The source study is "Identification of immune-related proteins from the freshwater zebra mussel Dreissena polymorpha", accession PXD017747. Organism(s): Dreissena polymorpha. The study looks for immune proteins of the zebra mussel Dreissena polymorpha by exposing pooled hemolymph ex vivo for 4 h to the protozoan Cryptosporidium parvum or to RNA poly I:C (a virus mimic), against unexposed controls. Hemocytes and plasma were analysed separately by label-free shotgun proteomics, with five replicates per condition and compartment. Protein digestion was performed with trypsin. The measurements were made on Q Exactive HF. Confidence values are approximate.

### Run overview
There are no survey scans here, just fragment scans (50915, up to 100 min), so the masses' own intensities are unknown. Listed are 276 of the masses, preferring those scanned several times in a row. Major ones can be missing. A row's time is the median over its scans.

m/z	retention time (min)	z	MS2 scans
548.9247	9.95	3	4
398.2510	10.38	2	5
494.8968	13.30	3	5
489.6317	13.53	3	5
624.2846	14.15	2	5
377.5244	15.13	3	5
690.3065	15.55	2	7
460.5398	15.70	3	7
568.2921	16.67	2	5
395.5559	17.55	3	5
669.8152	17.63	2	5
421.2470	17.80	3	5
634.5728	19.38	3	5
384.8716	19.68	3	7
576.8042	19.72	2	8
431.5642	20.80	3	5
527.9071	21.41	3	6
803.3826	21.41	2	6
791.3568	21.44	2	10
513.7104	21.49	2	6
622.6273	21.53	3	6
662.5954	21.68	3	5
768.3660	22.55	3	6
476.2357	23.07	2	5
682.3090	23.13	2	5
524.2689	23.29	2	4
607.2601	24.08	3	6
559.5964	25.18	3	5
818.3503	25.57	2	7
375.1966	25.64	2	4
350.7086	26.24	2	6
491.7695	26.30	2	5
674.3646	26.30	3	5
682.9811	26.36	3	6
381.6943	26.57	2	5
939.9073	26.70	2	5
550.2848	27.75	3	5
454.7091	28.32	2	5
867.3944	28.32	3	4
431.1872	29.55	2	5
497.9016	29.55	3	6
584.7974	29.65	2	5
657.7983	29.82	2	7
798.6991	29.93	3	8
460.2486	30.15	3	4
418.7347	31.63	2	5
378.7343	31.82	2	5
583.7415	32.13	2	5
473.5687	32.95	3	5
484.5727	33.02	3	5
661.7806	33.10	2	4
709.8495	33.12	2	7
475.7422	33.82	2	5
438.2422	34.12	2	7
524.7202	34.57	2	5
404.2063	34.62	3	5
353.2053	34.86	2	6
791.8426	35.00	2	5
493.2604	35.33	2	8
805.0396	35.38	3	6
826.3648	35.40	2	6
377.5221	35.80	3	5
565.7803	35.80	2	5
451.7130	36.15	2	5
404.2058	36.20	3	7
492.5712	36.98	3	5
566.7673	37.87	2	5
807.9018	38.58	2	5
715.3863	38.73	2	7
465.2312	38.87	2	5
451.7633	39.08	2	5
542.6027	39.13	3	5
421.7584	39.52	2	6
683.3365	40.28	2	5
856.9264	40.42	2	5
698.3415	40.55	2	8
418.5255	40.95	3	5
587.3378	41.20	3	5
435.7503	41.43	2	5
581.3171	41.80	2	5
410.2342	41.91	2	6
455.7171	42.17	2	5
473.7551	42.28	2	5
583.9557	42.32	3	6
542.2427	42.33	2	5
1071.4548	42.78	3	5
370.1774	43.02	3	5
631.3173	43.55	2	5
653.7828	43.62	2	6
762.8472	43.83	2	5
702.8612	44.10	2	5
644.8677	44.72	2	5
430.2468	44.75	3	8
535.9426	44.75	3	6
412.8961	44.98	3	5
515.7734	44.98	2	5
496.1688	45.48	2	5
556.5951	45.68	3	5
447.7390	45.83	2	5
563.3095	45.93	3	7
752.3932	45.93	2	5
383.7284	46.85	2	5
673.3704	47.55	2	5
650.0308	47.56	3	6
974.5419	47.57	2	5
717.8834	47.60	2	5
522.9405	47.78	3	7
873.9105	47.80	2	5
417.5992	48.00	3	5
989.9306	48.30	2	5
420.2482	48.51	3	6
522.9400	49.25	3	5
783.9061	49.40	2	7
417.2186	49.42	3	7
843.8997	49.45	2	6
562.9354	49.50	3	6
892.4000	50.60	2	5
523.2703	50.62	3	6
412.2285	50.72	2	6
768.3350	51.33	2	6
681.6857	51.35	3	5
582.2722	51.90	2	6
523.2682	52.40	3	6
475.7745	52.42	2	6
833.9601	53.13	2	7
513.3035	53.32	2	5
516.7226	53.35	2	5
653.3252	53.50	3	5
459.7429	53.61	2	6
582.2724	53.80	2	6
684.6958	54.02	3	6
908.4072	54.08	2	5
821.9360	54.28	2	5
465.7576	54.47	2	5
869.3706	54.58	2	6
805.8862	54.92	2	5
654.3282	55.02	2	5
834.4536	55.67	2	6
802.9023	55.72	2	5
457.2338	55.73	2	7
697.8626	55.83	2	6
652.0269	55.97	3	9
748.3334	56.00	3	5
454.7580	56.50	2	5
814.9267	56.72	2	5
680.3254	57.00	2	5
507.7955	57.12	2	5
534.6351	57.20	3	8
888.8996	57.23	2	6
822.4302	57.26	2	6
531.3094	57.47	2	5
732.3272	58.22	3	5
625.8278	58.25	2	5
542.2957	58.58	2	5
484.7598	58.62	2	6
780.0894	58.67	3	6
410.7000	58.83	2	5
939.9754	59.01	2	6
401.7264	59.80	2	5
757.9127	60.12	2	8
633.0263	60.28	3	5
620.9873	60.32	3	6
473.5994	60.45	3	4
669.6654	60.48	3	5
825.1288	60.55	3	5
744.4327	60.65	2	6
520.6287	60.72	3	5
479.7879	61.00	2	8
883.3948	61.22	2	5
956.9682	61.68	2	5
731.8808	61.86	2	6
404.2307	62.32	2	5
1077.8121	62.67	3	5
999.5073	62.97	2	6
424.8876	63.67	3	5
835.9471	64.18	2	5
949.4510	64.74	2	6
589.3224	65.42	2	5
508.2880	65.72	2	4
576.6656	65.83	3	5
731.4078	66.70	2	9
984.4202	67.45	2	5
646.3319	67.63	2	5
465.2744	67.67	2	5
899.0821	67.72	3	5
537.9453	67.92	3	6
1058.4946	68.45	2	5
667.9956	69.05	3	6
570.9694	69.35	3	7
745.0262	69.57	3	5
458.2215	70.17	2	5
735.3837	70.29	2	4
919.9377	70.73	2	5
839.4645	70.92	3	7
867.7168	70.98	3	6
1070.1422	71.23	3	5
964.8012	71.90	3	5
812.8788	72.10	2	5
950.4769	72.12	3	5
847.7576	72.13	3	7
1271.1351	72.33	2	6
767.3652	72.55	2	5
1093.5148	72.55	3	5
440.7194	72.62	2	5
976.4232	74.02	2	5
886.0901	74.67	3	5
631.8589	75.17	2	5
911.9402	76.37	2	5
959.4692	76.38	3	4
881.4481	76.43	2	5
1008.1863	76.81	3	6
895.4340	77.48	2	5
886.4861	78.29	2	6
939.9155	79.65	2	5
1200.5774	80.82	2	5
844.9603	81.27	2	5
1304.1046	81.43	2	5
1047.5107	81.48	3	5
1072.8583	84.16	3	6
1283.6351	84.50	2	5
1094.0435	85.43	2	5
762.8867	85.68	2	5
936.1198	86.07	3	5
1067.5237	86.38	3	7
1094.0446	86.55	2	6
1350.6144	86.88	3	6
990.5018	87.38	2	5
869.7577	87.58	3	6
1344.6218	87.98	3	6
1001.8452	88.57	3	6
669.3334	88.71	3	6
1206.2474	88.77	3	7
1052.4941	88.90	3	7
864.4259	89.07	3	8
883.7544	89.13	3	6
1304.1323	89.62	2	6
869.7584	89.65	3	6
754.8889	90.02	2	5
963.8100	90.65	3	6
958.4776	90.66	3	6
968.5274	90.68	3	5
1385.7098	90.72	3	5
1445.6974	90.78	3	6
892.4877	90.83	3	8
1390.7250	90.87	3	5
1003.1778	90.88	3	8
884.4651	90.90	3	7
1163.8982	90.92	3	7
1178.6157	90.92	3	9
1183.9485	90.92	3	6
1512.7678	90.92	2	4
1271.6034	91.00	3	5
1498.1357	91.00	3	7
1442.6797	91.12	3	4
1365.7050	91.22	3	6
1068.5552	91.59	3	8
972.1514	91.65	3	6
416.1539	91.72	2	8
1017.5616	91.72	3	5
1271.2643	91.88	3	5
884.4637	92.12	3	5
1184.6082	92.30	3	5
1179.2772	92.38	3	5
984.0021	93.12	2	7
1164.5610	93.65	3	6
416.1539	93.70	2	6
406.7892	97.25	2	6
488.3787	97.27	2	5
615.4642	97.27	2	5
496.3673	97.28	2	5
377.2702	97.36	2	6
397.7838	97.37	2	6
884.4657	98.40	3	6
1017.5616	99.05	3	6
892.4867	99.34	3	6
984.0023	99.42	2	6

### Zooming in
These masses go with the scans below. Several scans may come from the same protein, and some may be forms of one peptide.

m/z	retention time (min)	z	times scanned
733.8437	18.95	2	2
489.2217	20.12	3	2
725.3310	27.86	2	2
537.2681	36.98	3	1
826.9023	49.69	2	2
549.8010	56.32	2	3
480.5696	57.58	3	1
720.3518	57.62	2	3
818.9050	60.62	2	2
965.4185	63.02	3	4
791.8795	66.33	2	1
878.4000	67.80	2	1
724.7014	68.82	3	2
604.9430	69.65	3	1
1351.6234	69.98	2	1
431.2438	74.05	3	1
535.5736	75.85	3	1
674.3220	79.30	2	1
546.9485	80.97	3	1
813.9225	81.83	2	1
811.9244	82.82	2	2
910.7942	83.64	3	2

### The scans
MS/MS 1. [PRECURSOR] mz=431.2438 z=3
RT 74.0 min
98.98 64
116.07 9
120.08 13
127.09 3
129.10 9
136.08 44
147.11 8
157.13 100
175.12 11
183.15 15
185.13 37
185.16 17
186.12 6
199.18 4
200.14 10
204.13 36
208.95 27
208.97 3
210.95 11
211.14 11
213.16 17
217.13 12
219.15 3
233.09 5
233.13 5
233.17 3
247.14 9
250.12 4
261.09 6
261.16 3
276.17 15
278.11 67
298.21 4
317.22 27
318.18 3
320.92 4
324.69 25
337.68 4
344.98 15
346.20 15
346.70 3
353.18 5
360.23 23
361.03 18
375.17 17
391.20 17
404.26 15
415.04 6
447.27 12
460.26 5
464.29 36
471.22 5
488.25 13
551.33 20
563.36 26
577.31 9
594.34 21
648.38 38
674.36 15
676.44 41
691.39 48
Annotated peaks: y(1)+ = 175.12, y(2)+ = 276.17, y(3)+ = 447.27, y(4)+ = 594.34, y(5)+ = 691.39, y(5)++ = 346.20, b(2)+ = 278.11, b(3)+ = 391.20, b(4)+ = 488.25, y(4)-NH3+ = 577.31, y(5)-NH3+ = 674.36, y(5)-NH3++ = 337.68, b(2)-NH3+ = 261.09, b(4)-NH3+ = 471.22, a(2)+ = 250.12, a(4)+ = 460.26, imm(F) = 120.08, imm(Y) = 136.08
Candidates, best first:
1. YNIPLPFK[Carbamyl]TR (prob. 0.90)
From: Reelin (DPMN_131701, A0A9D4FR46)

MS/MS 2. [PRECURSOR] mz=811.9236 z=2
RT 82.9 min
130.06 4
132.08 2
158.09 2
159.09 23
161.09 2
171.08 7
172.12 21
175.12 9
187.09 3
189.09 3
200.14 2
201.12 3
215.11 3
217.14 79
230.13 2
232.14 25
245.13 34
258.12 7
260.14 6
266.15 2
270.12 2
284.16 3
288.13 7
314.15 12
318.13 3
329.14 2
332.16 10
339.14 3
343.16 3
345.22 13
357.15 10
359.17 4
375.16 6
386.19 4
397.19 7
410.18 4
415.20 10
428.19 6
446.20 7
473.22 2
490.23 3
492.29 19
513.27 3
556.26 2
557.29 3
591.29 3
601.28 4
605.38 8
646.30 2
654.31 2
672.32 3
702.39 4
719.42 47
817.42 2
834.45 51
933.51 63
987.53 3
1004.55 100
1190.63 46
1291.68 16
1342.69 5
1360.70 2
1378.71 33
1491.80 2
Annotated peaks: y(1)+ = 175.12, y(2)+ = 232.14, y(3)+ = 345.22, y(4)+ = 492.29, y(5)+ = 605.38, y(6)+ = 719.42, y(7)+ = 834.45, y(8)+ = 933.51, y(9)+ = 1004.55, y(10)+ = 1190.63, y(11)+ = 1291.68, y(12)+ = 1378.71, y(13)+ = 1491.80, b(2)+ = 245.13, b(3)+ = 332.16, y(1)-NH3+ = 158.09, y(2)-NH3+ = 215.11, y(6)-NH3+ = 702.39, y(7)-NH3+ = 817.42, y(9)-NH3+ = 987.53, y(12)-H2O+ = 1360.70, b(3)-H2O+ = 314.15, b(4)-H2O+ = 415.20, b(5)-H2O+ = 601.28, b(6)-H2O+ = 672.32, a(2)+ = 217.14, int(ST-CO) = 161.09, int(ST-H2O) = 171.08, int(ST) = 189.09, int(LS) = 201.12, int(WA-CO) = 230.13, int(WA) = 258.12, int(TW-CO) = 260.14, int(TW-H2O) = 270.12, int(TW) = 288.13, int(VDN) = 329.14, int(DNL) = 343.16, int(TWA) = 359.17, int(STWA) = 446.20, int(DNLF) = 490.23, imm(W) = 159.09
Candidates, best first:
1. MLSTWAVDNLFIGR (prob. 0.99)
From: Reelin (DPMN_131701, A0A9D4FR46)

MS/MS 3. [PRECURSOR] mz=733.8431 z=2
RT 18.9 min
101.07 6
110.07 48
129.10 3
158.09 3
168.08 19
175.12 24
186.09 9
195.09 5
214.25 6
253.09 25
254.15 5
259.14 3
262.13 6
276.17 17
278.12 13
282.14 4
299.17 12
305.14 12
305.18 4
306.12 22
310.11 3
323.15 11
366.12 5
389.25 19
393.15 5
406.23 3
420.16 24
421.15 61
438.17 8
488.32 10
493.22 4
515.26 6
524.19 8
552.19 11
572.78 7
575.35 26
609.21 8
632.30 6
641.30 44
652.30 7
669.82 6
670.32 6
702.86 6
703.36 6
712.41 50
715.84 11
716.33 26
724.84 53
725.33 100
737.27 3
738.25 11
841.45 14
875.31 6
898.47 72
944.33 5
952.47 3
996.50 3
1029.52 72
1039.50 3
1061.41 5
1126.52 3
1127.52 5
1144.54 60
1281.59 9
Annotated peaks: y(1)+ = 175.12, y(2)+ = 276.17, y(3)+ = 389.25, y(4)+ = 488.32, y(5)+ = 575.35, y(6)+ = 712.41, y(7)+ = 841.45, y(8)+ = 898.47, y(9)+ = 1029.52, y(9)++ = 515.26, y(10)+ = 1144.54, y(10)++ = 572.78, y(11)+ = 1281.59, y(11)++ = 641.30, y(12)++ = 669.82, b(2)+ = 186.09, b(3)+ = 323.15, b(4)+ = 438.17, y(2)-NH3+ = 259.14, y(10)-H2O+ = 1126.52, y(10)-NH3+ = 1127.52, y(11)-H2O++ = 632.30, b(2)-H2O+ = 168.08, b(3)-H2O+ = 305.14, b(3)-NH3+ = 306.12, b(4)-H2O+ = 420.16, b(4)-NH3+ = 421.15, b(5)-NH3+ = 552.19, b(6)-NH3+ = 609.21, b(7)-H2O+ = 737.27, b(7)-NH3+ = 738.25, b(8)-NH3+ = 875.31, b(10)-NH3+ = 1061.41, a(1)+ = 101.07, a(2)+ = 158.09, p-H2O++ = 724.84, p-NH3++ = 725.33, int(GH) = 195.09, int(HD) = 253.09, int(GHD) = 310.11, imm(H) = 110.07, y(12)++ M+1 = 670.32
Candidates, best first:
1. QGHDMGEHSVITR (prob. 0.99)
From: Reelin (DPMN_131701, A0A9D4FR46)

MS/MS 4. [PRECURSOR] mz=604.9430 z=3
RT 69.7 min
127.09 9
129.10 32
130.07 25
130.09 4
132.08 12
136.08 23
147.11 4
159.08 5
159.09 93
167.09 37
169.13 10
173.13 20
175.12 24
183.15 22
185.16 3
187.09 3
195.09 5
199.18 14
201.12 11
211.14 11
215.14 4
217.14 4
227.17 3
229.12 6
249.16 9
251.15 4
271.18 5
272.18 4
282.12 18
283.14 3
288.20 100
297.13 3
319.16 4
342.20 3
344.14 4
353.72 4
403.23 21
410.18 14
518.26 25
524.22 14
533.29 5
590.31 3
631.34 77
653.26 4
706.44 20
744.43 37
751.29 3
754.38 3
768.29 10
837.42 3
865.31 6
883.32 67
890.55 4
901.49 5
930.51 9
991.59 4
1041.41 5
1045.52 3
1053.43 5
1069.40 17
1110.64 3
Annotated peaks: y(1)+ = 175.12, y(2)+ = 288.20, y(3)+ = 403.23, y(4)+ = 518.26, y(5)+ = 631.34, y(6)+ = 744.43, y(7)+ = 930.51, y(8)+ = 1045.52, b(2)+ = 282.12, b(4)+ = 410.18, b(5)+ = 524.22, b(6)+ = 653.26, b(7)+ = 768.29, b(8)+ = 883.32, b(9)+ = 1069.40, y(2)-NH3+ = 271.18, b(8)-H2O+ = 865.31, a(1)+ = 167.09, a(9)+ = 1041.41, int(LI-CO) = 199.18, int(ID-CO) = 201.12, int(LI) = 227.17, int(ID) = 229.12, int(LID) = 342.20, int(IDD) = 344.14, imm(W) = 159.09
Candidates, best first:
1. H[Carbamidomethyl]SGANEDDWLIDDLR (prob. 0.80)
2. [Carbamidomethyl]-HSGANEDDWLIDDLR (prob. 0.10)
The doubt is over which residue is modified.
From: Reelin (DPMN_131701, A0A9D4FR46)

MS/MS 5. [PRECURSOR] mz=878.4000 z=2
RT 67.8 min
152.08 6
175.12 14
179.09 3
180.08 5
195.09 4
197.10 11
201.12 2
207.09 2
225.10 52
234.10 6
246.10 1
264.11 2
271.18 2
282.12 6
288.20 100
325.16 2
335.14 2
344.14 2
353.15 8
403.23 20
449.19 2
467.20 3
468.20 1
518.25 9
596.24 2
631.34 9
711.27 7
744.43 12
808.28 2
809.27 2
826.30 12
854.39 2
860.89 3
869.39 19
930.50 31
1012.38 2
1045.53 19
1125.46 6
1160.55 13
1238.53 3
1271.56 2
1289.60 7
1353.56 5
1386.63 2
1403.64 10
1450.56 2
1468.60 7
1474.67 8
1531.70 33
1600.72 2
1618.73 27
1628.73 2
Annotated peaks: y(1)+ = 175.12, y(2)+ = 288.20, y(3)+ = 403.23, y(4)+ = 518.25, y(5)+ = 631.34, y(6)+ = 744.43, y(7)+ = 930.50, y(8)+ = 1045.53, y(9)+ = 1160.55, y(10)+ = 1289.60, y(11)+ = 1403.64, y(12)+ = 1474.67, y(13)+ = 1531.70, y(14)+ = 1618.73, b(2)+ = 225.10, b(3)+ = 282.12, b(4)+ = 353.15, b(5)+ = 467.20, b(6)+ = 596.24, b(7)+ = 711.27, b(8)+ = 826.30, b(9)+ = 1012.38, b(10)+ = 1125.46, b(11)+ = 1238.53, b(12)+ = 1353.56, b(13)+ = 1468.60, y(2)-NH3+ = 271.18, y(11)-NH3+ = 1386.63, y(14)-H2O+ = 1600.72, b(2)-H2O+ = 207.09, b(3)-H2O+ = 264.11, b(4)-H2O+ = 335.14, b(5)-H2O+ = 449.19, b(8)-H2O+ = 808.28, b(8)-NH3+ = 809.27, a(2)+ = 197.10, a(4)+ = 325.16, p-H2O++ = 869.39, int(IDD) = 344.14
Candidates, best first:
1. HSGANEDDWLIDDLR (prob. 0.99)
From: Reelin (DPMN_131701, A0A9D4FR46)

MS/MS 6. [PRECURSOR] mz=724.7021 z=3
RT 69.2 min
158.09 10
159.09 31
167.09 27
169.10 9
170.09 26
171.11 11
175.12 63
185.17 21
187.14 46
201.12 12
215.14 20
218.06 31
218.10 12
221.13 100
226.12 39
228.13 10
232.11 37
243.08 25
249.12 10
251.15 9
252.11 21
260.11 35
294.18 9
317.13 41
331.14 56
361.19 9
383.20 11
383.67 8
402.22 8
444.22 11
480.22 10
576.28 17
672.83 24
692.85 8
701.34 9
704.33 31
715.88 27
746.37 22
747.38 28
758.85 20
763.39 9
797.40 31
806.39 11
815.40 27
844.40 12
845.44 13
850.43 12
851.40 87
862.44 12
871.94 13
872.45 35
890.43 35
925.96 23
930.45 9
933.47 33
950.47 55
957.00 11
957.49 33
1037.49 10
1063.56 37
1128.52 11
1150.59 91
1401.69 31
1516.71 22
Annotated peaks: y(1)+ = 175.12, y(3)+ = 361.19, y(5)+ = 576.28, y(6)+ = 704.33, y(7)+ = 851.40, y(8)+ = 950.47, y(9)+ = 1063.56, y(10)+ = 1150.59, y(11)++ = 672.83, y(12)+ = 1401.69, y(12)++ = 701.34, y(13)+ = 1516.71, y(13)++ = 758.85, y(14)++ = 815.40, y(15)++ = 871.94, y(17)++ = 957.00, b(2)+ = 260.11, b(3)+ = 317.13, y(1)-NH3+ = 158.09, y(4)-H2O+ = 444.22, y(12)-NH3++ = 692.85, y(14)-H2O++ = 806.39, b(17)-H2O++ = 925.96, a(2)+ = 232.11, int(GL) = 171.11, int(SL) = 201.12, int(C[Carbamidomethyl]G) = 218.06, int(GH[Carbamidomethyl]) = 252.11, int(C[Carbamidomethyl]GL) = 331.14, int(LDGH[Carbamidomethyl]) = 480.22
Candidates, best first:
1. VC[Carbamidomethyl]GLLLDGH[Carbamidomethyl]SLVFQNTGER (prob. 0.90)
From: Reelin (DPMN_131701, A0A9D4FR46)

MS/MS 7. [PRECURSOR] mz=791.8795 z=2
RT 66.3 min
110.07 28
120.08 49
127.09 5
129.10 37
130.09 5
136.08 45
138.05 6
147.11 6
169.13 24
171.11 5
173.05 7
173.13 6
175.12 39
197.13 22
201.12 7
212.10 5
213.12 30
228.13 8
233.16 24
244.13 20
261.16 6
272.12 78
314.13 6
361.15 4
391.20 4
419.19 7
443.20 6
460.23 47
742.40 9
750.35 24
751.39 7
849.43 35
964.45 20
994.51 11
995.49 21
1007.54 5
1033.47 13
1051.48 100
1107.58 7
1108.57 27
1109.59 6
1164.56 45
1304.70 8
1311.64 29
Annotated peaks: y(1)+ = 175.12, y(6)+ = 750.35, y(7)+ = 849.43, y(8)+ = 964.45, y(9)+ = 1051.48, y(10)+ = 1164.56, y(11)+ = 1311.64, b(2)+ = 173.05, b(3)+ = 272.12, b(4)+ = 419.19, y(3)-H2O+ = 460.23, y(9)-H2O+ = 1033.47, a(3)+ = 244.13, a(4)+ = 391.20, int(LS-CO) = 173.13, int(LS) = 201.12, int(FL-CO) = 233.16, int(FL) = 261.16, int(TGW[Oxidation]) = 361.15, imm(F) = 120.08
Candidates, best first:
1. DGVFLSDVNTGW[Oxidation]TR (prob. 0.70)
2. none of these (prob. 0.30)
From: Reelin (DPMN_131701, A0A9D4FR46), if the peptide is right

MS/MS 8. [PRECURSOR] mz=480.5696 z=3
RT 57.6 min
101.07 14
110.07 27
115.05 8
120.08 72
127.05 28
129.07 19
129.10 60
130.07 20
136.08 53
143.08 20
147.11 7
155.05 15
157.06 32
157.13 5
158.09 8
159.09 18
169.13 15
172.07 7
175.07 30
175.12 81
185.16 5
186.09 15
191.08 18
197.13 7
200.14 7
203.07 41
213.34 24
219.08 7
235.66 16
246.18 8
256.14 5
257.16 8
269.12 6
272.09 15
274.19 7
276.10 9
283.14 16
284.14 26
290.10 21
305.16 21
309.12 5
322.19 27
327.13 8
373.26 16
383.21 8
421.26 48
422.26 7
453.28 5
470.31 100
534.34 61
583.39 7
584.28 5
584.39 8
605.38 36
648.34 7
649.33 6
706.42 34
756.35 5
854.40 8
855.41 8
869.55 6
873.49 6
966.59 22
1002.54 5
Annotated peaks: y(1)+ = 175.12, y(2)+ = 322.19, y(3)+ = 421.26, y(4)+ = 534.34, y(5)+ = 605.38, y(6)+ = 706.42, b(2)+ = 203.07, b(3)+ = 290.10, y(1)-NH3+ = 158.09, y(2)-NH3+ = 305.16, y(8)-H2O+ = 873.49, y(10)-NH3+ = 1002.54, b(3)-H2O+ = 272.09, a(2)+ = 175.07, int(GAG) = 186.09, int(SMG) = 276.10, imm(Q) = 101.07, imm(F) = 120.08
Candidates, best first:
1. SDSMGAGQTALVFR (prob. 0.99)
From: Reelin (DPMN_131701, A0A9D4FR46)

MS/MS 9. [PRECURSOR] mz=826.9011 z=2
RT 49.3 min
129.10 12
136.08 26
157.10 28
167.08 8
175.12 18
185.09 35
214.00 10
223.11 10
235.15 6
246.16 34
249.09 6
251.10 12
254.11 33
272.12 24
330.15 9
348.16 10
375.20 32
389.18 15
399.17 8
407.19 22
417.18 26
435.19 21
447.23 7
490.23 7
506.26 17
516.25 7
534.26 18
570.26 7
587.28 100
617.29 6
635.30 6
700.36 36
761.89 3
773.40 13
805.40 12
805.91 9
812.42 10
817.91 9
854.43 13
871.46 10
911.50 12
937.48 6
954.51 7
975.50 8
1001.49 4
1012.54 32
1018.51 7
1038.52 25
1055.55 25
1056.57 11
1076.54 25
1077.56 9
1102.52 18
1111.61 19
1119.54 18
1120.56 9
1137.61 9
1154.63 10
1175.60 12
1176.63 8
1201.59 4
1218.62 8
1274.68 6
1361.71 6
Annotated peaks: y(1)+ = 175.12, y(2)+ = 246.16, y(3)+ = 375.20, y(4)+ = 490.23, y(5)+ = 587.28, y(6)+ = 700.36, y(7)+ = 871.46, y(8)+ = 1018.51, y(9)+ = 1119.54, y(10)+ = 1218.62, b(2)+ = 185.09, b(3)+ = 272.12, b(4)+ = 435.19, b(5)+ = 534.26, b(6)+ = 635.30, y(5)-NH3+ = 570.26, y(7)-NH3+ = 854.43, y(9)-CH4SO+ = 1055.55, y(9)-NH3+ = 1102.52, y(10)-NH3+ = 1201.59, b(2)-H2O+ = 167.08, b(3)-H2O+ = 254.11, b(4)-H2O+ = 417.18, b(5)-H2O+ = 516.25, b(6)-H2O+ = 617.29, a(2)+ = 157.10, a(4)+ = 407.19, a(5)+ = 506.26, int(SY-CO) = 223.11, int(TM[Oxidation]) = 249.09, int(SY) = 251.10, int(PSY-H2O) = 330.15, int(PSY) = 348.16, int(PSYV) = 447.23, imm(Y) = 136.08
Candidates, best first:
1. SPSYVTM[Oxidation]K[Carbamyl]LPDEAR (prob. 0.90)
From: Reelin (DPMN_131701, A0A9D4FR46)

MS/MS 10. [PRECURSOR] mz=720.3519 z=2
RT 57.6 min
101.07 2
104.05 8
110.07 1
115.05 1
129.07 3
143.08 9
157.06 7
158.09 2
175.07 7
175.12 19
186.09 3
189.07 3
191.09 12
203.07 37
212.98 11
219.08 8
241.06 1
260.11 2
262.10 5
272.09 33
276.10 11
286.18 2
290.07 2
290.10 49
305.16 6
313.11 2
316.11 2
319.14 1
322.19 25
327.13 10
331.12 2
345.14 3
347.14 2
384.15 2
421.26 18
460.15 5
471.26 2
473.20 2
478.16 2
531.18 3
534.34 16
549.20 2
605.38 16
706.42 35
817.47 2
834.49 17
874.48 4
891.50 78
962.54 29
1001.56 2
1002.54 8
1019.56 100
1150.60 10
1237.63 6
The same neutral mass as scan 8, in a different charge state and at about the same time. The peaks in common include that scan's b(2)+, b(3)+, y(1)+, y(2)+, y(3)+, y(4)+, y(5)+ and y(6)+.
Annotated peaks: y(1)+ = 175.12, y(2)+ = 322.19, y(3)+ = 421.26, y(4)+ = 534.34, y(5)+ = 605.38, y(6)+ = 706.42, y(7)+ = 834.49, y(8)+ = 891.50, y(9)+ = 962.54, y(10)+ = 1019.56, y(11)+ = 1150.60, y(12)+ = 1237.63, b(2)+ = 203.07, b(3)+ = 290.10, b(5)+ = 478.16, b(6)+ = 549.20, y(1)-NH3+ = 158.09, y(2)-NH3+ = 305.16, y(7)-NH3+ = 817.47, y(8)-NH3+ = 874.48, y(10)-H2O+ = 1001.56, y(10)-NH3+ = 1002.54, b(3)-H2O+ = 272.09, b(5)-H2O+ = 460.15, b(6)-H2O+ = 531.18, a(2)+ = 175.07, a(3)+ = 262.10, int(GA) = 129.07, int(GQ) = 186.09, int(MG) = 189.07, int(SM-CO) = 191.09, int(SM) = 219.08, int(MGA) = 260.11, int(SMG) = 276.10, int(TAL) = 286.18, int(SMGA) = 347.14, imm(Q) = 101.07, imm(M) = 104.05
Candidates, best first:
1. SDSMGAGQTALVFR (prob. 0.99)
From: Reelin (DPMN_131701, A0A9D4FR46)

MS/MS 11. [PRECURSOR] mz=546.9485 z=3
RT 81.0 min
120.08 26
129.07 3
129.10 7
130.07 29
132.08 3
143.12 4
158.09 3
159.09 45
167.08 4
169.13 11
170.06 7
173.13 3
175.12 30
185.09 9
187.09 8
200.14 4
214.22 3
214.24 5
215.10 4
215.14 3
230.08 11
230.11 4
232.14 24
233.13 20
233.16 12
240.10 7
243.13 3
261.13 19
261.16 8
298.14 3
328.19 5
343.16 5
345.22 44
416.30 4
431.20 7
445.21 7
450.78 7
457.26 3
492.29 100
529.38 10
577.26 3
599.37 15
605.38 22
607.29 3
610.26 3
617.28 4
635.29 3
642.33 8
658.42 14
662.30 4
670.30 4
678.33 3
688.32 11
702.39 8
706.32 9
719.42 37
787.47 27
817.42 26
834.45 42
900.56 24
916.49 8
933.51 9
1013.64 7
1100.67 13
Relative to scan 2, this peptide measures about 15.99 Da heavier. Shared peaks include that scan's y(1)+, y(2)+, y(3)+, y(4)+, y(5)+, y(6)+, y(7)+ and y(8)+. Moved by the same mass: that scan's b(2)+ to 261.13.
Annotated peaks: y(1)+ = 175.12, y(2)+ = 232.14, y(3)+ = 345.22, y(4)+ = 492.29, y(5)+ = 605.38, y(6)+ = 719.42, y(7)+ = 834.45, y(8)+ = 933.51, b(2)+ = 261.13, b(5)+ = 635.29, b(6)+ = 706.32, y(1)-NH3+ = 158.09, y(3)-NH3+ = 328.19, y(6)-NH3+ = 702.39, y(7)-NH3+ = 817.42, y(8)-NH3+ = 916.49, b(4)-H2O+ = 431.20, b(5)-H2O+ = 617.28, b(6)-CH4SO+ = 642.33, b(6)-H2O+ = 688.32, a(2)+ = 233.13, a(5)+ = 607.29, a(6)+ = 678.33, int(VD) = 215.10, int(DN) = 230.08, int(LF-CO) = 233.16, int(LF) = 261.16, imm(F) = 120.08, imm(W) = 159.09
Candidates, best first:
1. M[Oxidation]LSTWAVDNLFIGR (prob. 0.99)
From: Reelin (DPMN_131701, A0A9D4FR46)

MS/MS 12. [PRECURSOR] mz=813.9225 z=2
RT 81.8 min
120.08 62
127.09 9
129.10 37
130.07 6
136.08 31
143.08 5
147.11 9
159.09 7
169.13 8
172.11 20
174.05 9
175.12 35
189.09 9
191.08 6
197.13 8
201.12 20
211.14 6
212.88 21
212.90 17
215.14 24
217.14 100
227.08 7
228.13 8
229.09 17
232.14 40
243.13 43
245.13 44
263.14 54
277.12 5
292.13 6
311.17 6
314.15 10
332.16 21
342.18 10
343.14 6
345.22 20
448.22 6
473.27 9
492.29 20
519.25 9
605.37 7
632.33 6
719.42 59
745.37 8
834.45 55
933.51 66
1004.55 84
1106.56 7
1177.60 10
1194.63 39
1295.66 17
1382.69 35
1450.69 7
Compared with scan 2, the neutral mass is about 4.00 Da heavier. Recurring here: scan 2's y(2)+, y(3)+, y(4)+, y(5)+, y(6)+, y(7)+, y(8)+ and y(9)+. Moved by the same mass: scan 2's y(10)+ to 1194.63, y(11)+ to 1295.66, y(12)+ to 1382.69.
Annotated peaks: y(1)+ = 175.12, y(2)+ = 232.14, y(3)+ = 345.22, y(4)+ = 492.29, y(5)+ = 605.37, y(6)+ = 719.42, y(7)+ = 834.45, y(8)+ = 933.51, y(9)+ = 1004.55, y(10)+ = 1194.63, y(11)+ = 1295.66, y(12)+ = 1382.69, b(2)+ = 245.13, b(3)+ = 332.16, y(10)-NH3+ = 1177.60, b(3)-H2O+ = 314.15, a(2)+ = 217.14, int(ST) = 189.09, int(LS) = 201.12, int(NL) = 228.13, int(TW[Trp->Kynurenin]) = 292.13, imm(F) = 120.08, imm(W) = 159.09
Candidates, best first:
1. MLSTW[Trp->Kynurenin]AVDNLFIGR (prob. 0.90)
From: Reelin (DPMN_131701, A0A9D4FR46)

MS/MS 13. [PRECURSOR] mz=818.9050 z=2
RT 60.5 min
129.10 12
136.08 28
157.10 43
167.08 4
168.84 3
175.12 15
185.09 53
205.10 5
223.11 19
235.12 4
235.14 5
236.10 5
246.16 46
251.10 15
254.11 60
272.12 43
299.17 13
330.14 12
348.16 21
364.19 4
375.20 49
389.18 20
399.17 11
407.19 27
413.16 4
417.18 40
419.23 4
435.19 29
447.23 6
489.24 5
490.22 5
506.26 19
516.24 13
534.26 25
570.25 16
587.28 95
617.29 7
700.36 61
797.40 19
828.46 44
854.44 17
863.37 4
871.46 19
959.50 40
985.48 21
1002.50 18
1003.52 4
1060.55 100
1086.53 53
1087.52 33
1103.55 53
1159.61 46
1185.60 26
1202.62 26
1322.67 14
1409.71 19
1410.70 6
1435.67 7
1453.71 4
Against scan 9, the neutral mass is about 15.99 Da lighter. The peaks in common include scan 9's b(5)+, y(1)+, y(2)+, y(3)+, y(4)+, y(5)+, y(6)+ and y(7)+. Moved by the same mass: scan 9's y(8)+ to 1002.50, y(9)+ to 1103.55, y(10)+ to 1202.62.
Annotated peaks: y(1)+ = 175.12, y(2)+ = 246.16, y(3)+ = 375.20, y(4)+ = 490.22, y(5)+ = 587.28, y(6)+ = 700.36, y(7)+ = 871.46, y(8)+ = 1002.50, y(9)+ = 1103.55, y(10)+ = 1202.62, b(2)+ = 185.09, b(3)+ = 272.12, b(4)+ = 435.19, b(5)+ = 534.26, y(5)-NH3+ = 570.25, y(7)-NH3+ = 854.44, y(8)-NH3+ = 985.48, y(9)-NH3+ = 1086.53, y(10)-NH3+ = 1185.60, b(2)-H2O+ = 167.08, b(3)-H2O+ = 254.11, b(4)-H2O+ = 417.18, b(5)-H2O+ = 516.24, b(6)-H2O+ = 617.29, a(2)+ = 157.10, a(4)+ = 407.19, a(5)+ = 506.26, int(SY-CO) = 223.11, int(SY) = 251.10, int(PSY-H2O) = 330.14, int(PSY) = 348.16, int(YVT) = 364.19, int(PDEA) = 413.16, int(PSYV) = 447.23, imm(Y) = 136.08
Candidates, best first:
1. SPSYVTMK[Carbamyl]LPDEAR (prob. 0.90)
From: Reelin (DPMN_131701, A0A9D4FR46)

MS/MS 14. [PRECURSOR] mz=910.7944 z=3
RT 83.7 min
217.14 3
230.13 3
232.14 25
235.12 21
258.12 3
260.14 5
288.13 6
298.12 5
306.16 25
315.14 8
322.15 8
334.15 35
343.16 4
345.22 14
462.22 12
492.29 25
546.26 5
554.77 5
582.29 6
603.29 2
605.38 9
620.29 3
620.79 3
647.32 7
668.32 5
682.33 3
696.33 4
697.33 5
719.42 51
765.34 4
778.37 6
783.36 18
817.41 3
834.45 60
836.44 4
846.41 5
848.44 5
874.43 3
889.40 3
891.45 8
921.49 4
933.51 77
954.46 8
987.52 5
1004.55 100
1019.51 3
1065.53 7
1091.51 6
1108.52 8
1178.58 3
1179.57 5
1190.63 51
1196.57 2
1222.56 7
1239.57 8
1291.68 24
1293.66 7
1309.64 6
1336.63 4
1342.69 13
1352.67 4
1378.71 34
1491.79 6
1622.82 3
Against scan 2, the neutral mass is about 1107.53 Da heavier. The peaks in common include scan 2's y(6)+, y(7)+, y(8)+, y(9)+, y(10)+, y(11)+, y(12)+ and y(13)+. Moved by the same mass: that scan's b(2)+ to 1352.67 (b(11)+ here).
Annotated peaks: y(2)+ = 232.14, y(3)+ = 345.22, y(4)+ = 492.29, y(5)+ = 605.38, y(6)+ = 719.42, y(7)+ = 834.45, y(8)+ = 933.51, y(9)+ = 1004.55, y(10)+ = 1190.63, y(11)+ = 1291.68, y(12)+ = 1378.71, y(13)+ = 1491.79, y(14)+ = 1622.82, b(2)+ = 334.15, b(3)+ = 462.22, b(5)+ = 696.33, b(6)+ = 783.36, b(9)+ = 1108.52, b(9)++ = 554.77, b(10)+ = 1239.57, b(10)++ = 620.29, b(11)+ = 1352.67, y(7)-NH3+ = 817.41, y(9)-NH3+ = 987.52, b(6)-H2O+ = 765.34, b(9)-NH3+ = 1091.51, b(9)-NH3++ = 546.26, b(10)-NH3+ = 1222.56, b(11)-NH3++ = 668.32, a(2)+ = 306.16, int(WA-CO) = 230.13, int(PH) = 235.12, int(WA) = 258.12, int(TW-CO) = 260.14, int(TW) = 288.13, int(WQ) = 315.14, int(PHS) = 322.15, int(DNL) = 343.16, int(PHSPGK[Carbamyl]) = 647.32, b(10)++ M+1 = 620.79
Candidates, best first:
1. FWQPHSPGK[Carbamyl]MLSTWAVDNLFIGR (prob. 0.90)
From: Reelin (DPMN_131701, A0A9D4FR46)

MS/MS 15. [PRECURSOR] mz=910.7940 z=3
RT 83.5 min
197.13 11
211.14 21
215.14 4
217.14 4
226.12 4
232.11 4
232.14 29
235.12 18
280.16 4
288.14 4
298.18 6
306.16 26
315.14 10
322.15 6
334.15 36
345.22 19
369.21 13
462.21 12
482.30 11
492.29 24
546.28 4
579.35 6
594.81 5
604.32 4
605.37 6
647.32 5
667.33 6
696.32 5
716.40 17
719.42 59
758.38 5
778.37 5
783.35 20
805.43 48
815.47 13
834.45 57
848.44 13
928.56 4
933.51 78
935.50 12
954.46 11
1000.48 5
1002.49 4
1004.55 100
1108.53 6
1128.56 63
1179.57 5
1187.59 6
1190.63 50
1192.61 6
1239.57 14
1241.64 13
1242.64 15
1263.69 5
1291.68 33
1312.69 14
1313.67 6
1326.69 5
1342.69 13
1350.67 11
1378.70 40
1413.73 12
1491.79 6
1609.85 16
Annotated peaks: nothing assigned
Candidates, best first: none found

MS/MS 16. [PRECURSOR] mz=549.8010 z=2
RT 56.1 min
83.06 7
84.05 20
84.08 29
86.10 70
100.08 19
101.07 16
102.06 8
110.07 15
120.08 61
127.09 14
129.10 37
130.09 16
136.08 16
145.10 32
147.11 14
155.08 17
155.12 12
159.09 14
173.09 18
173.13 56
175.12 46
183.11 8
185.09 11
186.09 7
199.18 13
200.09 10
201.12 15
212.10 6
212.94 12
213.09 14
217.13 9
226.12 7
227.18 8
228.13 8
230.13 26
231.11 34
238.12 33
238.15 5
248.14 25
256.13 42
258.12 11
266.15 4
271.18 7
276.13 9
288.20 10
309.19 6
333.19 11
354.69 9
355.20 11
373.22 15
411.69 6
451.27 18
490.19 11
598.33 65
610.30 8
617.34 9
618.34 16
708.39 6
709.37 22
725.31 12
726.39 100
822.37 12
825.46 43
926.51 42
Annotated peaks: y(1)+ = 175.12, y(2)+ = 288.20, y(3)+ = 451.27, y(4)+ = 598.33, y(5)+ = 726.39, y(6)+ = 825.46, y(7)+ = 926.51, b(2)+ = 173.09, y(2)-NH3+ = 271.18, y(5)-NH3+ = 709.37, b(2)-H2O+ = 155.08, b(3)-H2O+ = 256.13, b(4)-H2O+ = 355.20, a(2)+ = 145.10, int(TV-CO) = 173.13, int(TV-H2O) = 183.11, int(TV) = 201.12, int(VQ) = 228.13, int(QF-CO) = 248.14, int(QF) = 276.13, imm(Q-NH3) = 84.05, imm(L/I) = 86.10, imm(Q) = 101.07, imm(F) = 120.08, imm(Y) = 136.08
Candidates, best first:
1. ATTVQFYLR (prob. 0.99)
From: Reelin (DPMN_131701, A0A9D4FR46)

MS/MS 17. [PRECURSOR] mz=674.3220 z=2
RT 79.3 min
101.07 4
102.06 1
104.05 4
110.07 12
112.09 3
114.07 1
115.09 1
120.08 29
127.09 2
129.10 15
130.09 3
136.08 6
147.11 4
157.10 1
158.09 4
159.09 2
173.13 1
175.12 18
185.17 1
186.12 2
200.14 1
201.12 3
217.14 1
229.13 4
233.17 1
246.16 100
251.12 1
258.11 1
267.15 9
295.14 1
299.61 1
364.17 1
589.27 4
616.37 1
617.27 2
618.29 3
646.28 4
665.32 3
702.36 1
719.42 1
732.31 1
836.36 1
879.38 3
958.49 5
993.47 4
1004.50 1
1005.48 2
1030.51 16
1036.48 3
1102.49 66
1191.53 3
Annotated peaks: y(1)+ = 175.12, y(2)+ = 246.16, y(5)+ = 589.27, y(6)+ = 702.36, b(2)+ = 295.14, b(5)+ = 646.28, b(9)+ = 1102.49, y(1)-NH3+ = 158.09, y(2)-NH3+ = 229.13, y(7)-NH3+ = 836.36, y(9)-NH3+ = 1036.48, b(3)-H2O+ = 364.17, a(2)+ = 267.15, a(5)+ = 618.29, p-H2O++ = 665.32, int(SI-CO) = 173.13, int(SI) = 201.12, imm(M) = 104.05, imm(R-NH3) = 112.09, imm(F) = 120.08
Candidates, best first:
1. FFSIELPMDAR, carrying a sodium ion in place of a proton (+21.982 Da) at an undetermined site (prob. 0.90)
From: Reelin (DPMN_131701, A0A9D4FR46)

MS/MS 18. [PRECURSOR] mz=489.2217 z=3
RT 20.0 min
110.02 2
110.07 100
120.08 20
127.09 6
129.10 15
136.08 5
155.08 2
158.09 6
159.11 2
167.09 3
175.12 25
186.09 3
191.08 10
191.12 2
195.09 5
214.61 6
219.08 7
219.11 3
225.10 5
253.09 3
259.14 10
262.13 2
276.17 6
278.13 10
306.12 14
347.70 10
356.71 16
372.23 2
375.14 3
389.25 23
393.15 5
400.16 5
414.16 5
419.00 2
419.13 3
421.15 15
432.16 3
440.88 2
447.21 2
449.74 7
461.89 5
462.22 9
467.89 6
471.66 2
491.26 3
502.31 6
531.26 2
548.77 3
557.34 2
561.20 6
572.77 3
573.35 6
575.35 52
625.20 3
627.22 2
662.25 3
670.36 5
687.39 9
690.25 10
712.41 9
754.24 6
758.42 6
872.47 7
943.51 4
Relative to scan 3, this peptide measures about 1.03 Da lighter. Recurring here: that scan's y(1)+, y(2)+, y(3)+, y(5)+ and y(6)+.
Annotated peaks: y(1)+ = 175.12, y(2)+ = 276.17, y(3)+ = 389.25, y(5)+ = 575.35, y(6)+ = 712.41, y(6)++ = 356.71, y(8)++ = 449.74, b(3)+ = 306.12, b(4)+ = 421.15, b(6)+ = 625.20, b(7)+ = 754.24, y(1)-NH3+ = 158.09, y(2)-NH3+ = 259.14, y(3)-NH3+ = 372.23, y(5)-H2O+ = 557.34, y(6)-H2O++ = 347.70, b(6)-CH4SO+ = 561.20, b(7)-CH4SO+ = 690.25, a(3)+ = 278.13, a(4)+ = 393.15, p-CH4SO+++ = 467.89, int(GH-CO) = 167.09, int(GH) = 195.09, int(HS) = 225.10, int(HD) = 253.09, imm(H) = 110.07
Candidates, best first:
1. [Gln->pyro-Glu]-QGHDM[Oxidation]GEHSVITR (prob. 0.99)
From: Reelin (DPMN_131701, A0A9D4FR46)

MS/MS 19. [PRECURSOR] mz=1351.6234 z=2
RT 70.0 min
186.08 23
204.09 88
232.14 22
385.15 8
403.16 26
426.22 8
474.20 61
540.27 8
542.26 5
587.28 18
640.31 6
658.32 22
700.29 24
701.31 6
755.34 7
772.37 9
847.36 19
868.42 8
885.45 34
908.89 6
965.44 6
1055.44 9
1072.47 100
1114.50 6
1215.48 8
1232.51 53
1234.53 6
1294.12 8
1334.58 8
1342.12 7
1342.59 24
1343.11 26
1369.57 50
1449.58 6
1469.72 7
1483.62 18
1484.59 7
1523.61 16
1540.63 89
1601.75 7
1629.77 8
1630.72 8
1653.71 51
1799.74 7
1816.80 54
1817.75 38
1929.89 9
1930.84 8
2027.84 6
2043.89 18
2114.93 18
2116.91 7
Annotated peaks: y(2)+ = 232.14, y(4)+ = 426.22, y(5)+ = 540.27, y(6)+ = 700.29, y(7)+ = 847.36, y(9)+ = 1072.47, y(10)+ = 1232.51, y(11)+ = 1369.57, y(12)+ = 1483.62, y(13)+ = 1540.63, y(14)+ = 1653.71, y(15)+ = 1816.80, y(15)++ = 908.89, y(16)+ = 1929.89, y(16)++ = 965.44, y(17)+ = 2043.89, y(18)+ = 2114.93, y(19)++ = 1114.50, b(3)+ = 403.16, b(4)+ = 474.20, b(5)+ = 587.28, b(6)+ = 658.32, b(7)+ = 772.37, b(8)+ = 885.45, b(13)+ = 1469.72, b(14)+ = 1629.77, y(9)-NH3+ = 1055.44, y(10)-NH3+ = 1215.48, y(13)-NH3+ = 1523.61, y(15)-NH3+ = 1799.74, b(3)-H2O+ = 385.15, b(6)-H2O+ = 640.31, b(7)-NH3+ = 755.34, b(8)-NH3+ = 868.42, a(14)+ = 1601.75, p-H2O++ = 1342.12, p-NH3++ = 1342.59
Candidates, best first:
1. DTWALANLYIGNHC[Carbamidomethyl]PQFC[Carbamidomethyl]NGHGR with an M+1 precursor (prob. 0.90)
From: Reelin (DPMN_131701, A0A9D4FR46)

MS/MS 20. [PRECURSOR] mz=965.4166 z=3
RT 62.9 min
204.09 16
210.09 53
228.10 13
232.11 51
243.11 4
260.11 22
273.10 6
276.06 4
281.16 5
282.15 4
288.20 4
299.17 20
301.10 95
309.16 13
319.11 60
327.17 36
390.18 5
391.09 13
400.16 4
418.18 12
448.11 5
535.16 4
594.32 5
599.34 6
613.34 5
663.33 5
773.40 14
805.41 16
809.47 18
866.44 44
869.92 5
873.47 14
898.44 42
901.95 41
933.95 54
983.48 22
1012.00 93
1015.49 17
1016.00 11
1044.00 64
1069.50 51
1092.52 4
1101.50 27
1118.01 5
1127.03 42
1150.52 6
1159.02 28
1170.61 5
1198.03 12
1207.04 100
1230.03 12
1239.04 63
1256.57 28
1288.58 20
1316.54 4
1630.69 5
Annotated peaks: y(2)+ = 288.20, y(5)+ = 663.33, y(7)+ = 873.47, y(10)++ = 594.32, y(13)++ = 805.41, y(14)++ = 869.92, y(15)++ = 898.44, y(16)++ = 933.95, y(17)++ = 1015.49, y(18)++ = 1044.00, y(19)++ = 1101.50, y(20)++ = 1159.02, y(21)++ = 1239.04, y(22)++ = 1288.58, b(3)+ = 319.11, b(4)+ = 418.18, y(5)-CH4SO+ = 599.34, y(7)-CH4SO+ = 809.47, y(10)-NH3+ = 1170.61, y(13)-CH4SO++ = 773.40, y(15)-CH4SO++ = 866.44, y(16)-CH4SO++ = 901.95, y(17)-CH4SO++ = 983.48, y(18)-CH4SO++ = 1012.00, y(19)-CH4SO++ = 1069.50, y(19)-H2O++ = 1092.52, y(20)-CH4SO++ = 1127.03, y(20)-NH3++ = 1150.52, y(21)-CH4SO++ = 1207.04, y(21)-H2O++ = 1230.03, y(22)-CH4SO++ = 1256.57, b(3)-H2O+ = 301.10, b(4)-H2O+ = 400.16, a(4)+ = 390.18, int(C[Carbamidomethyl]V-CO) = 232.11, int(C[Carbamidomethyl]V) = 260.11, int(C[Carbamidomethyl]DD) = 391.09, int(C[Carbamidomethyl]DDG) = 448.11, int(C[Carbamidomethyl]VC[Carbamidomethyl]D) = 535.16
Candidates, best first:
1. GTC[Carbamidomethyl]VC[Carbamidomethyl]DDGYAGEYC[Carbamidomethyl]VASRPLPMM[Oxidation]LR (prob. 0.55)
2. GTC[Carbamidomethyl]VC[Carbamidomethyl]DDGYAGEYC[Carbamidomethyl]VASRPLPM[Oxidation]MLR (prob. 0.45)
The doubt is over which residue is modified.
From: Reelin (DPMN_131701, A0A9D4FR46)

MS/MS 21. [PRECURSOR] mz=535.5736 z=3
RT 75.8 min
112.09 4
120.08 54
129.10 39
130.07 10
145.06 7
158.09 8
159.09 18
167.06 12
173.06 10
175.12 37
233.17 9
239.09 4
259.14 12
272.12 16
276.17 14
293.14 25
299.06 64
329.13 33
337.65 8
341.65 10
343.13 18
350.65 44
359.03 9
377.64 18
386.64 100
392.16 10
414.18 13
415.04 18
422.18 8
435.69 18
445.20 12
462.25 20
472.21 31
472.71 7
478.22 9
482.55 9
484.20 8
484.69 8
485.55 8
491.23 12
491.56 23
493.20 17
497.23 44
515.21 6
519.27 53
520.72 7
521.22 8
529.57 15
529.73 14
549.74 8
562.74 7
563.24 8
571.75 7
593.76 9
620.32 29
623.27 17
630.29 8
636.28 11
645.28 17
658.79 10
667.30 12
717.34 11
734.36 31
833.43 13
Annotated peaks: y(1)+ = 175.12, y(2)+ = 276.17, y(3)+ = 462.25, y(4)+ = 519.27, y(5)+ = 620.32, y(6)+ = 734.36, y(7)+ = 833.43, y(10)++ = 593.76, y(11)++ = 667.30, y(11)+++ = 445.20, y(13)+++ = 497.23, b(2)+ = 173.06, b(3)+ = 272.12, y(1)-NH3+ = 158.09, y(2)-NH3+ = 259.14, y(6)-NH3+ = 717.34, y(11)-NH3++ = 658.79, a(2)+ = 145.06, p-H2O+++ = 529.57, imm(R-NH3) = 112.09, imm(F) = 120.08, imm(W) = 159.09
Candidates, best first:
1. DGVFLSDVNTGWTR + a calcium ion in place of two protons (+37.947 Da) (site open) (prob. 0.90)
From: Reelin (DPMN_131701, A0A9D4FR46)

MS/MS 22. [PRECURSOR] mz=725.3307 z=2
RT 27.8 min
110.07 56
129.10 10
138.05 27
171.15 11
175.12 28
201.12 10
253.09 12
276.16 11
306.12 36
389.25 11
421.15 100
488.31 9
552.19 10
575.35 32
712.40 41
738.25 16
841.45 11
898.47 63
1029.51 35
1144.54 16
Relative to scan 18, this peptide measures about 16.00 Da lighter. Shared peaks include scan 18's b(3)+, b(4)+, y(1)+, y(2)+, y(3)+, y(5)+ and y(6)+. Shifted by that mass: that scan's b(7)+ to 738.25.
Annotated peaks: y(1)+ = 175.12, y(2)+ = 276.16, y(3)+ = 389.25, y(5)+ = 575.35, y(6)+ = 712.40, y(7)+ = 841.45, y(8)+ = 898.47, y(9)+ = 1029.51, y(10)+ = 1144.54, b(3)+ = 306.12, b(4)+ = 421.15, b(5)+ = 552.19, b(7)+ = 738.25, int(HD) = 253.09, imm(H) = 110.07
Candidates, best first:
1. [Gln->pyro-Glu]-QGHDMGEHSVITR (prob. 0.99)
From: Reelin (DPMN_131701, A0A9D4FR46)

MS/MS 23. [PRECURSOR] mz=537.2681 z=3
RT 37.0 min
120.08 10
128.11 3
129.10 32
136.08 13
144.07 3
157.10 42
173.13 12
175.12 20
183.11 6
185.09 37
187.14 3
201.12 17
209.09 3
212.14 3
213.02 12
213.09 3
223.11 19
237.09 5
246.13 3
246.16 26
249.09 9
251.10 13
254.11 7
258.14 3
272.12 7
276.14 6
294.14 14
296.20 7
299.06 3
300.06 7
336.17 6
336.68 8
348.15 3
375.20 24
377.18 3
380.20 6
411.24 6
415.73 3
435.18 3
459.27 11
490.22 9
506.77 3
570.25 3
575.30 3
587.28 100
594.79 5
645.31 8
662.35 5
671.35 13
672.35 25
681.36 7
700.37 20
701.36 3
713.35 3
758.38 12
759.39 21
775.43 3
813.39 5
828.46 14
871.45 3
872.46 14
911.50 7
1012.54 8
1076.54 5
Against scan 9, this peptide measures about 43.01 Da lighter. Recurring here: scan 9's b(2)+, b(3)+, b(4)+, y(1)+, y(2)+, y(3)+, y(4)+ and y(5)+. Shifted by that mass: that scan's y(7)+ to 828.46, y(9)+ to 1076.54.
Annotated peaks: y(1)+ = 175.12, y(2)+ = 246.16, y(3)+ = 375.20, y(4)+ = 490.22, y(5)+ = 587.28, y(5)++ = 294.14, y(7)+ = 828.46, y(9)+ = 1076.54, y(12)++ = 713.35, b(2)+ = 185.09, b(3)+ = 272.12, b(4)+ = 435.18, y(5)-NH3+ = 570.25, y(9)-CH4SO+ = 1012.54, y(12)-CH4SO++ = 681.36, b(3)-H2O+ = 254.11, a(2)+ = 157.10, int(VT-CO) = 173.13, int(VT-H2O) = 183.11, int(VT) = 201.12, int(PD) = 213.09, int(SY-CO) = 223.11, int(TM[Oxidation]) = 249.09, int(SY) = 251.10, int(M[Oxidation]K) = 276.14, int(PSY) = 348.15, int(TM[Oxidation]K) = 377.18, imm(Y) = 136.08
Candidates, best first:
1. SPSYVTM[Oxidation]KLPDEAR (prob. 0.99)
From: Reelin (DPMN_131701, A0A9D4FR46)

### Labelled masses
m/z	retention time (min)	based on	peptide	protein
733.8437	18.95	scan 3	QGHDMGEHSVITR	Reelin (A0A9D4FR46)
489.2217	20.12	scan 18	[Gln->pyro-Glu]-QGHDM[Oxidation]GEHSVITR	Reelin (A0A9D4FR46)
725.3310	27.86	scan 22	[Gln->pyro-Glu]-QGHDMGEHSVITR	Reelin (A0A9D4FR46)
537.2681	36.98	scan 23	SPSYVTM[Oxidation]KLPDEAR	Reelin (A0A9D4FR46)
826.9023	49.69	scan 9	SPSYVTM[Oxidation]K[Carbamyl]LPDEAR	Reelin (A0A9D4FR46)
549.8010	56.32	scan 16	ATTVQFYLR	Reelin (A0A9D4FR46)
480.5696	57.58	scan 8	SDSMGAGQTALVFR	Reelin (A0A9D4FR46)
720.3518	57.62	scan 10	SDSMGAGQTALVFR	Reelin (A0A9D4FR46)
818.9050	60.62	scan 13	SPSYVTMK[Carbamyl]LPDEAR	Reelin (A0A9D4FR46)
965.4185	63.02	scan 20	GTC[Carbamidomethyl]VC[Carbamidomethyl]DDGYAGEYC[Carbamidomethyl]VASRPLPMM[Oxidation]LR (site uncertain)	Reelin (A0A9D4FR46)
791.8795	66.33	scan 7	DGVFLSDVNTGW[Oxidation]TR (uncertain)	Reelin (A0A9D4FR46), if the peptide is right
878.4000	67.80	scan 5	HSGANEDDWLIDDLR	Reelin (A0A9D4FR46)
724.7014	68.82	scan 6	VC[Carbamidomethyl]GLLLDGH[Carbamidomethyl]SLVFQNTGER	Reelin (A0A9D4FR46)
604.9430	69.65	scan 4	H[Carbamidomethyl]SGANEDDWLIDDLR (site uncertain)	Reelin (A0A9D4FR46)
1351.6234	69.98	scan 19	DTWALANLYIGNHC[Carbamidomethyl]PQFC[Carbamidomethyl]NGHGR with an M+1 precursor	Reelin (A0A9D4FR46)
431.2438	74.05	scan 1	YNIPLPFK[Carbamyl]TR	Reelin (A0A9D4FR46)
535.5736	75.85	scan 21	DGVFLSDVNTGWTR and a calcium ion in place of two protons (+37.947 Da), position not fixed by the fragments	Reelin (A0A9D4FR46)
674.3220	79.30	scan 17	FFSIELPMDAR and a sodium ion in place of a proton (+21.982 Da), position not fixed by the fragments	Reelin (A0A9D4FR46)
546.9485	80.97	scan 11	M[Oxidation]LSTWAVDNLFIGR	Reelin (A0A9D4FR46)
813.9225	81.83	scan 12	MLSTW[Trp->Kynurenin]AVDNLFIGR	Reelin (A0A9D4FR46)
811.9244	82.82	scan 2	MLSTWAVDNLFIGR	Reelin (A0A9D4FR46)
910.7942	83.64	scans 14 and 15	FWQPHSPGK[Carbamyl]MLSTWAVDNLFIGR	Reelin (A0A9D4FR46)

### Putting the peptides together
- Scans 1, 2, 3, 4, 5, 6, 8, 9, 10, 11, 12, 13, 14, 16, 17, 18, 19, 20, 21, 22 and 23: 13 peptides of Reelin (DPMN_131701, A0A9D4FR46). These scans cover residues 580-604, 710-720, 728-750, 789-815, 1016-1034, 1046-1054, 1252-1275, 1293-1315, 1441-1454 and 1467-1481 of its 2271 residues. Scan 7 may belong here too.